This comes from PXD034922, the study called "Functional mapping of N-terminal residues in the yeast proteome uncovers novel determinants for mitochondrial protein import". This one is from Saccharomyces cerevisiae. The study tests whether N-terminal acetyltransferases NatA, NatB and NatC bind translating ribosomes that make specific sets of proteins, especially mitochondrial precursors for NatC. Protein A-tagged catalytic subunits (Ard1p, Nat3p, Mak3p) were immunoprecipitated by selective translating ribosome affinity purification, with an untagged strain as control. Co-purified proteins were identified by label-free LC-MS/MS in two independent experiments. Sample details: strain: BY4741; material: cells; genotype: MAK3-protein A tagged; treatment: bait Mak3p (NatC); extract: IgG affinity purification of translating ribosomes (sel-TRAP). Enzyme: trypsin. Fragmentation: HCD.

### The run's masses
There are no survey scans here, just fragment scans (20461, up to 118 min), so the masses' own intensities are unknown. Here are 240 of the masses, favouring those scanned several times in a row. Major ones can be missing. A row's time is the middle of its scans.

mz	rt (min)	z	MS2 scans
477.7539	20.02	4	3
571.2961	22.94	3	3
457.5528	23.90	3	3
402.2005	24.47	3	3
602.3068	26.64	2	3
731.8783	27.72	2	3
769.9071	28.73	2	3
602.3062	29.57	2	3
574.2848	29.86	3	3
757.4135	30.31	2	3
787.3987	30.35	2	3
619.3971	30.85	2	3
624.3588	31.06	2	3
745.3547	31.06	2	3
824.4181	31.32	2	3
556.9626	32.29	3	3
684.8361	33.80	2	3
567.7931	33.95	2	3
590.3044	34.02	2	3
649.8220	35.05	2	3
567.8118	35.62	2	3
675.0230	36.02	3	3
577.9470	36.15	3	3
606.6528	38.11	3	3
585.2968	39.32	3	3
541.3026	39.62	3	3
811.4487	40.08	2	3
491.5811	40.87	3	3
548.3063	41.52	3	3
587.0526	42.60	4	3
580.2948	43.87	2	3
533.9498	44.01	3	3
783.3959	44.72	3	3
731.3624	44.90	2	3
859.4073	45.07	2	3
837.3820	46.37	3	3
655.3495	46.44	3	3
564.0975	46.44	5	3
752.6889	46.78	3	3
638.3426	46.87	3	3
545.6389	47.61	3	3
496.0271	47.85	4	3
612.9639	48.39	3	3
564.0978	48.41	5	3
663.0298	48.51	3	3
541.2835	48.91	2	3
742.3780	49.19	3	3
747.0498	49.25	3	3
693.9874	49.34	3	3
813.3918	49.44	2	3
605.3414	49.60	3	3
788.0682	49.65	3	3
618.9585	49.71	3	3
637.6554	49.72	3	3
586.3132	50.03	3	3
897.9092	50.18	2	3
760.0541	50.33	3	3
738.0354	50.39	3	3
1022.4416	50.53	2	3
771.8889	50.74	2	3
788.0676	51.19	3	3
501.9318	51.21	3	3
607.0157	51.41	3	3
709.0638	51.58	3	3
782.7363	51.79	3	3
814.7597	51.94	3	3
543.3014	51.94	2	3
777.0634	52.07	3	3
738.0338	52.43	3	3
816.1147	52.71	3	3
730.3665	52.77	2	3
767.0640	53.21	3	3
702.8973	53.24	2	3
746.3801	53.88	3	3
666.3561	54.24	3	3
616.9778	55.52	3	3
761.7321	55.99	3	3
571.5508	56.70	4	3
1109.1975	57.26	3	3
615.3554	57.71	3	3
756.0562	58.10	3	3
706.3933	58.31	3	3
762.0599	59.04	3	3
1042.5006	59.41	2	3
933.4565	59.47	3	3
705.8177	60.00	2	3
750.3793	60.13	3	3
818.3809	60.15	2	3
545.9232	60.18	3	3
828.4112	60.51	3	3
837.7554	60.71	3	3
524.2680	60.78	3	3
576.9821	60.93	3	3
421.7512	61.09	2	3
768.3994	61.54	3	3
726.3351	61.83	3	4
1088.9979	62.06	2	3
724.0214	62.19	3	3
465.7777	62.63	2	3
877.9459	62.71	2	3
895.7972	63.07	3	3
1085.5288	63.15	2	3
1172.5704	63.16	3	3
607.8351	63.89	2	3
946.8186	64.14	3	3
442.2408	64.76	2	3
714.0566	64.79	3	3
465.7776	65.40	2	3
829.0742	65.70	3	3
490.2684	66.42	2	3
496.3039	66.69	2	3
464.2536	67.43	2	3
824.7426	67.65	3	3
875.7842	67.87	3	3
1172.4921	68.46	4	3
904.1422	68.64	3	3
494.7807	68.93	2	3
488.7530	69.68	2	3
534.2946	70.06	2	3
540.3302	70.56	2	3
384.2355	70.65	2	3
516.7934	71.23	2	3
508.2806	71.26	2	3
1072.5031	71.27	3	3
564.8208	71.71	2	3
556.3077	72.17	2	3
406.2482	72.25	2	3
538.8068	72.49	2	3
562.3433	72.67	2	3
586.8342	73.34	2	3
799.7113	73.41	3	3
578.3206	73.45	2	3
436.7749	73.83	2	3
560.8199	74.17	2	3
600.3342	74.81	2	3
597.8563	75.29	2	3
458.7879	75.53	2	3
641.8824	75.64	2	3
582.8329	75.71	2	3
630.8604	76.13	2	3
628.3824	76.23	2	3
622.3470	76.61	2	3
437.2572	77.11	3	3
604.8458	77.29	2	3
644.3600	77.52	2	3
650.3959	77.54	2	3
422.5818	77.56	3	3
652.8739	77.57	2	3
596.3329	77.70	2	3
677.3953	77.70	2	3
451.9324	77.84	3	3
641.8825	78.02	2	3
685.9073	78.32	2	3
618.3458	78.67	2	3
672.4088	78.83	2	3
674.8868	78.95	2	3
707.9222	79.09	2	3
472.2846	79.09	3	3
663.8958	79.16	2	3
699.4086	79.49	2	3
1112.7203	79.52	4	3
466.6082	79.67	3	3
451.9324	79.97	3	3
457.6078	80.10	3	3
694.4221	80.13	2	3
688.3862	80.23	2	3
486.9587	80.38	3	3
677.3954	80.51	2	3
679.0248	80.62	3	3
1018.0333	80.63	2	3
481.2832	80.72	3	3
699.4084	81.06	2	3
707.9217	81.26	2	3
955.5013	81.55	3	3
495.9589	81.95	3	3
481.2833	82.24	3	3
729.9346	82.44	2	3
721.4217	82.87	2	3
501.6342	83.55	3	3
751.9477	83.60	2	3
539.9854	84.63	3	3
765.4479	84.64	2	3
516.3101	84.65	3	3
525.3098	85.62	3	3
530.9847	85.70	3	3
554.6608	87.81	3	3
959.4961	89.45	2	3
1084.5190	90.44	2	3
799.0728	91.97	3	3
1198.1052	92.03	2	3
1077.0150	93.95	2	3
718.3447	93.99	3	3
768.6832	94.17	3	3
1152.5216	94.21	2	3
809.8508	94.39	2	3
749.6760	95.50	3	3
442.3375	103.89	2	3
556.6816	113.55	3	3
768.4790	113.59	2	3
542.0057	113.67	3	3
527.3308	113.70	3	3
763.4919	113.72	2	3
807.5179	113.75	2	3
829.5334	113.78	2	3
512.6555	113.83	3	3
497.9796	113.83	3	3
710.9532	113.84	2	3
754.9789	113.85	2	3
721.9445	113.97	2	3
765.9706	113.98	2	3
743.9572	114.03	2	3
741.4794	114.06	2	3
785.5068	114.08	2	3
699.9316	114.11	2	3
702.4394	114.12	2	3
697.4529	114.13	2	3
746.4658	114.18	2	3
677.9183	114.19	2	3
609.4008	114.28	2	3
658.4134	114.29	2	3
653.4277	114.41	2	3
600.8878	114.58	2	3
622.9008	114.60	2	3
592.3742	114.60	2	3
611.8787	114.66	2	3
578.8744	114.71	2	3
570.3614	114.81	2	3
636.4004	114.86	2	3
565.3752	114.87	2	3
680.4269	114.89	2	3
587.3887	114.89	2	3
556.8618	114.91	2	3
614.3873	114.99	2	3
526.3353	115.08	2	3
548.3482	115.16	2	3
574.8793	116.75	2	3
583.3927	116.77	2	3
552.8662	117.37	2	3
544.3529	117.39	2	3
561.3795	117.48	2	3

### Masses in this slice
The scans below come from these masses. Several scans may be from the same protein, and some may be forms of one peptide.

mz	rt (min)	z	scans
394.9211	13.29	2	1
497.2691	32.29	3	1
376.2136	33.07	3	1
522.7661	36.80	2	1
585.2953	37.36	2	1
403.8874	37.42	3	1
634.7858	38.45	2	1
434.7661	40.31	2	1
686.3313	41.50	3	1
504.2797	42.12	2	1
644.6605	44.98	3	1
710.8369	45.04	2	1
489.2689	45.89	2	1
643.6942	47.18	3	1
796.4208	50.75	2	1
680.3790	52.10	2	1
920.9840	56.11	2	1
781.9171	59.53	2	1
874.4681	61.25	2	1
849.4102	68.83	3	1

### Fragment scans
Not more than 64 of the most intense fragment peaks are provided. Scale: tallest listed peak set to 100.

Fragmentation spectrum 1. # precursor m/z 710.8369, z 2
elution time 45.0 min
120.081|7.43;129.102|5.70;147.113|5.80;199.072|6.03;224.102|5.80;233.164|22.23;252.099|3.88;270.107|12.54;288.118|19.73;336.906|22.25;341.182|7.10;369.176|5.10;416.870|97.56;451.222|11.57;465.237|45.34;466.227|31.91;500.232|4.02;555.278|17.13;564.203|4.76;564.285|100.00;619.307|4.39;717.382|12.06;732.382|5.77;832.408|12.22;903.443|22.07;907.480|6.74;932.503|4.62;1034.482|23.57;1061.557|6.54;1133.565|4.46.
Labelled peaks:
| m/z | ion |
|---|---|
| 129.102 | y1-18 |
| 147.113 | y1 |
| 199.072 | b2-18 |
| 270.107 | b3-18 |
| 288.118 | b3 |
| 369.176 | b4-18 |
| 717.382 | y6 |
| 832.408 | y7 |
| 903.443 | y8 |
| 1034.482 | y9 |
| 1133.565 | y10 |
Rank 1: ESAVMADIDNIDK
Posterior probability: 0.99
Protein: ATP-dependent RNA helicase HCA4 (HCA4, P20448) (or a close relative)

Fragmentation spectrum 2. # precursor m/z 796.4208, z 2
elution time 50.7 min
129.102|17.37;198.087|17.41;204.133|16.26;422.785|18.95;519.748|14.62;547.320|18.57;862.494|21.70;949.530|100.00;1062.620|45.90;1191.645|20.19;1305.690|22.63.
Labelled peaks:
| m/z | ion |
|---|---|
| 198.087 | b3-18 |
| 547.320 | y5 |
| 862.494 | y8 |
| 949.530 | y9 |
| 1062.620 | y10 |
| 1191.645 | y11 |
| 1305.690 | y12 |
Rank 1: ASGANELSTTLTSLAR
Posterior probability: 0.90
Protein: Serine/threonine-protein kinase TOR2 (TOR2, P32600)

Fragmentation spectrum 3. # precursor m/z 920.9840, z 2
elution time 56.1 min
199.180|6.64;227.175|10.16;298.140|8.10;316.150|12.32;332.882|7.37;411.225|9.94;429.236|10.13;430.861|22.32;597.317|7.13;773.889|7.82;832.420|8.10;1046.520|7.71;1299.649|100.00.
Labelled peaks:
| m/z | ion |
|---|---|
| 199.180 | a2 |
| 227.175 | b2 |
| 298.140 | internal-IDS-18 |
| 316.150 | internal-IDS |
| 411.225 | b4-18 |
| 429.236 | b4 |
| 832.420 | y7 |
| 1046.520 | y9 |
| 1299.649 | y12 |
Rank 1: LIDSLPGVDVSAEEQLR
Posterior probability: 0.90
Protein: Mediator of RNA polymerase II transcription subunit 21 (SRB7, P47822)

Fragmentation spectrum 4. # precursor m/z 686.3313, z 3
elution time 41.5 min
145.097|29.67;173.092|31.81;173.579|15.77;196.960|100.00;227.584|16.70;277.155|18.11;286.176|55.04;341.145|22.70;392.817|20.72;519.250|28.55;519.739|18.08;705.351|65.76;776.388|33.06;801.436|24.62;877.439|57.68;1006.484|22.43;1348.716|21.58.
Labelled peaks:
| m/z | ion |
|---|---|
| 145.097 | a2 |
| 173.092 | b2 |
| 286.176 | b3 |
| 341.145 | internal-PEN |
| 519.250 | y4 |
| 705.351 | y6 |
| 776.388 | y7 |
| 877.439 | y8 |
| 1006.484 | y9 |
Rank 1: TALVYPENYETASVNTER
Posterior probability: 0.90
Protein: FKBP12-associated protein 1 (FAP1, P53971)

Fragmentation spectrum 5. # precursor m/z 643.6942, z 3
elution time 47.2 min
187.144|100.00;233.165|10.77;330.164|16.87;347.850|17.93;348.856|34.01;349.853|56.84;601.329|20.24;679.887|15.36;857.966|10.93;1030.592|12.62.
Labelled peaks:
| m/z | ion |
|---|---|
| 187.144 | a2 |
| 330.164 | b3 |
| 601.329 | y5 |
| 679.887 | y12^2 |
| 857.966 | y15^2 |
| 1030.592 | y9 |
Rank 1: TLDLQSQLSITKPELSR
Posterior probability: 0.90
Protein: Protein SCP160 (SCP160, P06105)

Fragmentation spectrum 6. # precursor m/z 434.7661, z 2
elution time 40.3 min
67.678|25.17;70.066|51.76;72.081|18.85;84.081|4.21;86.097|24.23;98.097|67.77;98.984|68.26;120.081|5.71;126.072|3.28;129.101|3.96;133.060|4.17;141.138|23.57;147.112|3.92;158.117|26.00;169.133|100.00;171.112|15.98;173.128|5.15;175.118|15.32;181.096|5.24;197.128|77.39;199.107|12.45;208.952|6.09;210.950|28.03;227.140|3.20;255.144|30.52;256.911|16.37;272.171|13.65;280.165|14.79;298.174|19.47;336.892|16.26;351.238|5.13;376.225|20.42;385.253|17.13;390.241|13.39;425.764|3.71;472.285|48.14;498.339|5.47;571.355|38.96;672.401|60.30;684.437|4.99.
Labelled peaks: -
Rank 1: not identified

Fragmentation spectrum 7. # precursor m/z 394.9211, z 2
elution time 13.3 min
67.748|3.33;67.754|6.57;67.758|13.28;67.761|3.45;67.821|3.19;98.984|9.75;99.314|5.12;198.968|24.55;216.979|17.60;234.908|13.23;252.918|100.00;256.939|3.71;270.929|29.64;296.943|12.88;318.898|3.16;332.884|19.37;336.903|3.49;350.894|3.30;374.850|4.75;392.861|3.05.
Labelled peaks: -
Rank 1: unidentified

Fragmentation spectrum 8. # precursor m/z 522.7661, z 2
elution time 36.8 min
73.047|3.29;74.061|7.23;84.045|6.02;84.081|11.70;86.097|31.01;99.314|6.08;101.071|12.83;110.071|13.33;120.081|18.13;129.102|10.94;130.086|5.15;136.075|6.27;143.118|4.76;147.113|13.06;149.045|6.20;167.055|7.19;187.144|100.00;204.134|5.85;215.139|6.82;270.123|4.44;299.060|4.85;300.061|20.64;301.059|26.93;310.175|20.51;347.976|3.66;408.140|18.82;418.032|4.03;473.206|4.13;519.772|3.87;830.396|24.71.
Labelled peaks:
| m/z | ion |
|---|---|
| 74.061 | a1 |
| 84.045 | imm(E-18) |
| 84.081 | imm(K-17) |
| 86.097 | imm(L/I) |
| 129.102 | y1-18 |
| 130.086 | y1-17 |
| 136.075 | imm(Y) |
| 147.113 | y1 |
| 187.144 | a2 |
| 215.139 | b2 |
| 310.175 | y2 |
| 408.140 | internal-DYE |
| 830.396 | y6 |
Rank 1: TLDYEIYK
Posterior probability: 0.90
Protein: Serine/threonine-protein kinase KSP1 (KSP1, P38691)

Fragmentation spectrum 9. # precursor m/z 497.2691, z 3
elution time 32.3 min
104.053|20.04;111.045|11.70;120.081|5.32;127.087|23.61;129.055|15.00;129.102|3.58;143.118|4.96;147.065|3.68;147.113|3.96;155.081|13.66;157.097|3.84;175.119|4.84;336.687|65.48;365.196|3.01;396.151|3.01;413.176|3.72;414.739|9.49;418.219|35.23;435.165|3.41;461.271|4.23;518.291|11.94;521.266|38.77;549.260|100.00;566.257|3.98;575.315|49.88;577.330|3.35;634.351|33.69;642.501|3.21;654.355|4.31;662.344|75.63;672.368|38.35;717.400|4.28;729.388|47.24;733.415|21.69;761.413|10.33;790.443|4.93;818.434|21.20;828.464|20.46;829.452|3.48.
Labelled peaks:
| m/z | ion |
|---|---|
| 104.053 | imm(M) |
| 120.081 | imm(F) |
| 127.087 | internal-GP-28 |
| 129.102 | y1-18 |
| 147.113 | y1 |
| 155.081 | internal-GP |
| 157.097 | internal-VG |
| 336.687 | y7^2 |
| 365.196 | y8^2 |
| 413.176 | internal-PGGSN |
| 418.219 | b3 |
| 461.271 | y4 |
| 518.291 | y5 |
| 521.266 | a4 |
| 549.260 | b4 |
| 575.315 | y6 |
| 634.351 | a5 |
| 654.355 | y7-18 |
| 662.344 | b5 |
| 672.368 | y7 |
| 729.388 | y8 |
| 733.415 | a6 |
| 761.413 | b6 |
| 790.443 | a7 |
| 818.434 | b7 |
| 828.464 | y9 |
Rank 1: RFNMIVGPGGSNIK
Posterior probability: 0.99
Protein: Protein SCP160 (SCP160, P06105)

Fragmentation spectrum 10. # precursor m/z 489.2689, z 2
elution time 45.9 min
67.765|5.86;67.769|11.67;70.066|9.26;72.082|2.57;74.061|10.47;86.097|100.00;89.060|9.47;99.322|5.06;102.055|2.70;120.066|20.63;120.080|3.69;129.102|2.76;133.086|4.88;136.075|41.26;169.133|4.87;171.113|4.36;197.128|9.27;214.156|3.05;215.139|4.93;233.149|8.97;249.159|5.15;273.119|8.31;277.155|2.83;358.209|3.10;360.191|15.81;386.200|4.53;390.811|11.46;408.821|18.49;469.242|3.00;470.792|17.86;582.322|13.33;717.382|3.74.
Labelled peaks:
| m/z | ion |
|---|---|
| 70.066 | imm(P) |
| 72.082 | imm(V) |
| 74.061 | imm(T) |
| 86.097 | imm(L/I) |
| 102.055 | y1-18 |
| 120.066 | y1 |
| 136.075 | imm(Y) |
| 169.133 | internal-PV-28 |
| 171.113 | b2 |
| 197.128 | internal-PV |
| 215.139 | y2-18 |
| 233.149 | y2 |
| 249.159 | internal-YL-28 |
| 273.119 | internal-GSGA |
| 277.155 | internal-YL |
| 358.209 | a5 |
| 360.191 | internal-PVY |
| 386.200 | b5 |
| 582.322 | b7 |
Rank 1: IGSGAPVYLT
Posterior probability: 0.99
Protein: Histone H2A.1 (HTA1, P04911) (or a close relative)

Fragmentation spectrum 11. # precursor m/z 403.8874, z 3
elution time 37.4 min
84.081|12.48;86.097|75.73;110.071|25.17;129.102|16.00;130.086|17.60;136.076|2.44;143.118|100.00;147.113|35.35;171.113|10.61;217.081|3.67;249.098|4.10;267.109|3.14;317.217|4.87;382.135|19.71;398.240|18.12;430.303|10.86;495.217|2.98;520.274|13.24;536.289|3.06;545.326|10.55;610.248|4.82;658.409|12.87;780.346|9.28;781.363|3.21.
Labelled peaks:
| m/z | ion |
|---|---|
| 84.081 | imm(K-17) |
| 86.097 | imm(L/I) |
| 110.071 | imm(H) |
| 129.102 | y1-18 |
| 130.086 | y1-17 |
| 143.118 | a2 |
| 147.113 | y1 |
| 171.113 | b2 |
| 249.098 | internal-EH-18 |
| 267.109 | internal-EH |
| 317.217 | y3 |
| 382.135 | internal-DEH |
| 398.240 | y7^2 |
| 430.303 | y4 |
| 495.217 | internal-IDEH |
| 520.274 | y9^2 |
| 545.326 | y5 |
| 658.409 | y6 |
| 780.346 | b7 |
Rank 1: GIDEHIDLGIK
Posterior probability: 0.99
Protein: Large ribosomal subunit protein uL5A (RPL11A, P0C0W9) (or a close relative)

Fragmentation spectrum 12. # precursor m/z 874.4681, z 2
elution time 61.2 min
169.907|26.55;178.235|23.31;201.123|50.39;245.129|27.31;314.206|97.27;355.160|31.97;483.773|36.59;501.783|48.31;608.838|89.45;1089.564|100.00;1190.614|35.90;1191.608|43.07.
Labelled peaks:
| m/z | ion |
|---|---|
| 201.123 | b2 |
| 314.206 | b3 |
| 355.160 | internal-PQE |
| 1089.564 | y9 |
| 1190.614 | y10 |
| 1191.608 | y10+i |
Rank 1: SLIMLTPQEQEAFLK
Posterior probability: 0.90
Protein: ATP-dependent RNA helicase HCA4 (HCA4, P20448) (or a close relative)

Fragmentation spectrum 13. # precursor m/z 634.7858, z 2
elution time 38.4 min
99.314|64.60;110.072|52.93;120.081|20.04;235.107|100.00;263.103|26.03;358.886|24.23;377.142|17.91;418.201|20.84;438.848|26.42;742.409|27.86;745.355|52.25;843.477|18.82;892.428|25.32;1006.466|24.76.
Labelled peaks:
| m/z | ion |
|---|---|
| 120.081 | imm(F) |
| 235.107 | a2 |
| 263.103 | b2 |
| 377.142 | b3 |
| 418.201 | y3 |
| 745.355 | y6 |
| 892.428 | y7 |
| 1006.466 | y8 |
Rank 1: DFNFNNVNER
Posterior probability: 0.90
Protein: Serine/threonine-protein kinase KSP1 (KSP1, P38691)

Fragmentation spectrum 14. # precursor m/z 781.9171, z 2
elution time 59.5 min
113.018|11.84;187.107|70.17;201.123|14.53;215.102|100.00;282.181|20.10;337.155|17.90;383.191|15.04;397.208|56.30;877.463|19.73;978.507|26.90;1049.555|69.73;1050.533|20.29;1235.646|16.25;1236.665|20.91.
Labelled peaks:
| m/z | ion |
|---|---|
| 187.107 | a2 |
| 201.123 | internal-IS |
| 215.102 | b2 |
| 397.208 | b4-18 |
| 877.463 | y8 |
| 978.507 | y9 |
| 1049.555 | y10 |
| 1235.646 | y12 |
Rank 1: DVISVATDVSNTITK
Posterior probability: 0.90
Protein: Pre-mRNA polyadenylation factor FIP1 (FIP1, P45976)

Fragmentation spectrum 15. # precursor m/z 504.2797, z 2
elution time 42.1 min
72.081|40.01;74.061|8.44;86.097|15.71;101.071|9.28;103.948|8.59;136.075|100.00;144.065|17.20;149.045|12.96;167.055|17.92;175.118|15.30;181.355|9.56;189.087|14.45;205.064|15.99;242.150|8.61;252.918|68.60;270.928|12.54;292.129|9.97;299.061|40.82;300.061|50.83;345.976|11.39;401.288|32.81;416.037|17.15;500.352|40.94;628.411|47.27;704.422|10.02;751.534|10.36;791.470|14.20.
Labelled peaks:
| m/z | ion |
|---|---|
| 72.081 | imm(V) |
| 74.061 | imm(T) |
| 86.097 | imm(L/I) |
| 101.071 | imm(Q) |
| 136.075 | imm(Y) |
| 175.118 | y1 |
| 189.087 | a2 |
| 292.129 | internal-YQ |
| 401.288 | y3 |
| 500.352 | y4 |
| 628.411 | y5 |
| 791.470 | y6 |
Rank 1: DTYQVLLR
Posterior probability: 0.99
Protein: Nucleolar GTP-binding protein 2 (NOG2, P53742)

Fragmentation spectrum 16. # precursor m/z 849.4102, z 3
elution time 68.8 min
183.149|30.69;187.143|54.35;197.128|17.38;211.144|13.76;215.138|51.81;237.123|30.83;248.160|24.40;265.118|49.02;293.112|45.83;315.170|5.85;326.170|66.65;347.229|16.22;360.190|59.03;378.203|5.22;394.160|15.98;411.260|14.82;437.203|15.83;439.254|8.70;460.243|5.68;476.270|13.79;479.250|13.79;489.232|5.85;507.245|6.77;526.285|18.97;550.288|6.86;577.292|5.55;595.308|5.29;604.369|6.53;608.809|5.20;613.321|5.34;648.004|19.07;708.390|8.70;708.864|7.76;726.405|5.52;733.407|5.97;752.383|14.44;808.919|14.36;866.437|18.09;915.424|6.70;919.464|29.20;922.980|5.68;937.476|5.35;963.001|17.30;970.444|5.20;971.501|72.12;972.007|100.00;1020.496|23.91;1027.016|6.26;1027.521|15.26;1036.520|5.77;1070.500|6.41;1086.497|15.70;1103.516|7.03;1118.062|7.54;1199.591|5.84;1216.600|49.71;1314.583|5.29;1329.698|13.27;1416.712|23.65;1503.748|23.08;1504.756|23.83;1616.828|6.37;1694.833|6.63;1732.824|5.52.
Labelled peaks:
| m/z | ion |
|---|---|
| 183.149 | internal-PI-28 |
| 187.143 | a2 |
| 197.128 | b2-18 |
| 211.144 | internal-PI |
| 215.138 | b2 |
| 237.123 | internal-TY-28 |
| 248.160 | y2 |
| 265.118 | internal-TY |
| 293.112 | internal-YE |
| 326.170 | internal-PID |
| 347.229 | y3 |
| 360.190 | b3-18 |
| 378.203 | b3 |
| 394.160 | internal-TYE |
| 439.254 | internal-PIDL |
| 460.243 | y8^2 |
| 476.270 | y4 |
| 479.250 | a4 |
| 489.232 | b4-18 |
| 507.245 | b4 |
| 526.285 | internal-PIDLS |
| 604.369 | y5 |
| 608.809 | y11-98^2 |
| 613.321 | internal-PIDLSS |
| 708.864 | y13-98^2 |
| 733.407 | y6 |
| 752.383 | y14-98^2 |
| 808.919 | y15-98^2 |
| 866.437 | y16-98^2 |
| 915.424 | y16^2 |
| 919.464 | y8 |
| 922.980 | y17-98^2 |
| 971.501 | y18-98^2 |
| 972.007 | y18-98^2+i |
| 1020.496 | y18^2 |
| 1103.516 | y10-98 |
| 1216.600 | y11-98 |
| 1314.583 | y11 |
| 1329.698 | y12-98 |
| 1416.712 | y13-98 |
| 1503.748 | y14-98 |
| 1504.756 | y14-98+i |
| 1616.828 | y15-98 |
Rank 1: LTYEPIDLSSILS[+79.9663]DGEEKEVTK
Posterior probability: 0.95
Protein: Protein SCP160 (SCP160, P06105)

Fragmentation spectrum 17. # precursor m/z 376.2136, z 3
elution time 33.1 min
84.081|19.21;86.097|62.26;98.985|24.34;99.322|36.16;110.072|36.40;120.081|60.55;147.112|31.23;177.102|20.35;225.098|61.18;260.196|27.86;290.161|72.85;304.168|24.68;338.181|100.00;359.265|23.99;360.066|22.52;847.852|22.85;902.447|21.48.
Labelled peaks:
| m/z | ion |
|---|---|
| 84.081 | imm(K-17) |
| 86.097 | imm(L/I) |
| 110.072 | imm(H) |
| 120.081 | imm(F) |
| 147.112 | y1 |
| 225.098 | b2 |
| 260.196 | y2 |
| 304.168 | internal-GFV |
| 338.181 | b3 |
| 359.265 | y3 |
Rank 1: HSLPEGFVLK
Posterior probability: 0.99
Protein: Translation machinery-associated protein 46 (TMA46, Q12000)

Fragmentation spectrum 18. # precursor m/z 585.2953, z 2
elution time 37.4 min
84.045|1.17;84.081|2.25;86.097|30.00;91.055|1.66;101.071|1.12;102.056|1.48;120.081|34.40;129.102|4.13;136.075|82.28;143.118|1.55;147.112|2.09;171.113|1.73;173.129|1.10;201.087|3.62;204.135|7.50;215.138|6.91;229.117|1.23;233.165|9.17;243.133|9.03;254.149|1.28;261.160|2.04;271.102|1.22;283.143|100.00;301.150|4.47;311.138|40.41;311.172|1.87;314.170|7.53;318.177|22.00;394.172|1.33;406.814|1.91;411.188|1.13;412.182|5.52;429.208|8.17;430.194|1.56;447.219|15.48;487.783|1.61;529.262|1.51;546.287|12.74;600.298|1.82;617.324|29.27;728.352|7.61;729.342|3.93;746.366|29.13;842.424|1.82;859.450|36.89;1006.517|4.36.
Labelled peaks:
| m/z | ion |
|---|---|
| 84.045 | imm(E-18) |
| 84.081 | imm(K-17) |
| 86.097 | imm(L/I) |
| 102.056 | imm(E) |
| 120.081 | imm(F) |
| 129.102 | y1-18 |
| 136.075 | imm(Y) |
| 143.118 | internal-AV-28 |
| 147.112 | y1 |
| 171.113 | internal-AV |
| 201.087 | internal-EA |
| 204.135 | y2 |
| 215.138 | internal-IE-28 |
| 229.117 | internal-VE |
| 233.165 | internal-FI-28 |
| 243.133 | internal-IE |
| 261.160 | internal-FI |
| 283.143 | a2 |
| 301.150 | y3-17 |
| 311.138 | b2 |
| 314.170 | internal-IEA |
| 318.177 | y3 |
| 429.208 | y4-18 |
| 430.194 | y4-17 |
| 447.219 | y4 |
| 529.262 | y5-17 |
| 546.287 | y5 |
| 600.298 | y6-17 |
| 617.324 | y6 |
| 728.352 | y7-18 |
| 729.342 | y7-17 |
| 746.366 | y7 |
| 842.424 | y8-17 |
| 859.450 | y8 |
| 1006.517 | y9 |
Rank 1: YFIEAVENGK
Posterior probability: 0.99
Protein: Translation machinery-associated protein 46 (TMA46, Q12000)

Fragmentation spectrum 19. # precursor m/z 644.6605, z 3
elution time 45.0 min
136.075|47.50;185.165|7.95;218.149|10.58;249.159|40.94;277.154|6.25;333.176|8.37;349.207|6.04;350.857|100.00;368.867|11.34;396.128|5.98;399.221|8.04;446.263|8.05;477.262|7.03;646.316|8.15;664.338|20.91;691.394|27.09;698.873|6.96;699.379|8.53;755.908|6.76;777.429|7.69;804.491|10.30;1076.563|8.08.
Labelled peaks:
| m/z | ion |
|---|---|
| 136.075 | imm(Y) |
| 249.159 | a2 |
| 277.154 | b2 |
| 349.207 | y3 |
| 477.262 | y4 |
| 691.394 | y6 |
Rank 1: LYSFNSSNNTLTIQTTK
Posterior probability: 0.90
Protein: Protein LSM12 (LSM12, P38828)

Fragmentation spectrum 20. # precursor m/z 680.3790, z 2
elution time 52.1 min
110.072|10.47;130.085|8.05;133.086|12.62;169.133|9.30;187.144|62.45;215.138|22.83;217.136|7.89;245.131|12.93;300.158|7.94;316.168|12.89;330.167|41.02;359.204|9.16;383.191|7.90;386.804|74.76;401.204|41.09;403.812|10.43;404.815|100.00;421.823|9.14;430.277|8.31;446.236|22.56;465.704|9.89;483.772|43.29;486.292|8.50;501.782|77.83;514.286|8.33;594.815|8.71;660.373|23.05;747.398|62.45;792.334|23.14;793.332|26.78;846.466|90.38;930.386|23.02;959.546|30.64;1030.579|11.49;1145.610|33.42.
Labelled peaks:
| m/z | ion |
|---|---|
| 187.144 | a2 |
| 215.138 | b2 |
| 330.167 | b3 |
| 359.204 | y3 |
| 383.191 | b4-18 |
| 401.204 | b4 |
| 446.236 | y4 |
| 486.292 | a5 |
| 514.286 | b5 |
| 660.373 | y6 |
| 747.398 | y7 |
| 846.466 | y8 |
| 959.546 | y9 |
| 1030.579 | y10 |
| 1145.610 | y11 |
Rank 1: TLDAIVSTLSPSR
Posterior probability: 0.99
Protein: ATP-dependent RNA helicase HCA4 (HCA4, P20448) (or a close relative)

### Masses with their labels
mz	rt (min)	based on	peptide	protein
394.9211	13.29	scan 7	not assigned	-
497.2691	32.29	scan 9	RFNMIVGPGGSNIK	SCP160
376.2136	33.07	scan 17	HSLPEGFVLK	TMA46
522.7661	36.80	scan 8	TLDYEIYK	KSP1
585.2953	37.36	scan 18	YFIEAVENGK	TMA46
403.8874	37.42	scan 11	GIDEHIDLGIK	RPL11A (or a close relative)
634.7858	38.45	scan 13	DFNFNNVNER	KSP1
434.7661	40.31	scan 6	not assigned	-
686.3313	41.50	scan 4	TALVYPENYETASVNTER	FAP1
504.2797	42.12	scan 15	DTYQVLLR	NOG2
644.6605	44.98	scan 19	LYSFNSSNNTLTIQTTK	LSM12
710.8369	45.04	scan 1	ESAVMADIDNIDK	HCA4 (or a close relative)
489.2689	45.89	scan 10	IGSGAPVYLT	HTA1 (or a close relative)
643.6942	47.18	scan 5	TLDLQSQLSITKPELSR	SCP160
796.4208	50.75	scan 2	ASGANELSTTLTSLAR	TOR2
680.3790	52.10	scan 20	TLDAIVSTLSPSR	HCA4 (or a close relative)
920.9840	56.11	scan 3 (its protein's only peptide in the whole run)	LIDSLPGVDVSAEEQLR	SRB7 (rests on one peptide)
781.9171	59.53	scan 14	DVISVATDVSNTITK	FIP1
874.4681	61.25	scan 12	SLIMLTPQEQEAFLK	HCA4 (or a close relative)
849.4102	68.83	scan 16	LTYEPIDLSSILS[+79.9663]DGEEKEVTK	SCP160

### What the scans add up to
- Scans 1, 12 and 20: 3 peptides of ATP-dependent RNA helicase HCA4 (HCA4, P20448). These scans cover residues 207-219, 393-407 and 649-661 of its 770 residues. Each could also come from a close relative.
- Scans 5, 9 and 16: 3 peptides of Protein SCP160 (SCP160, P06105). These scans cover residues 114-130, 1100-1121 and 1164-1177 of its 1222 residues.
- Scans 8 and 13: 2 peptides of Serine/threonine-protein kinase KSP1 (KSP1, P38691). These scans cover residues 2-9 and 404-413 of its 1029 residues.
- Scans 17 and 18: 2 peptides of Translation machinery-associated protein 46 (TMA46, Q12000). These scans cover residues 166-175 and 193-202 of its 345 residues.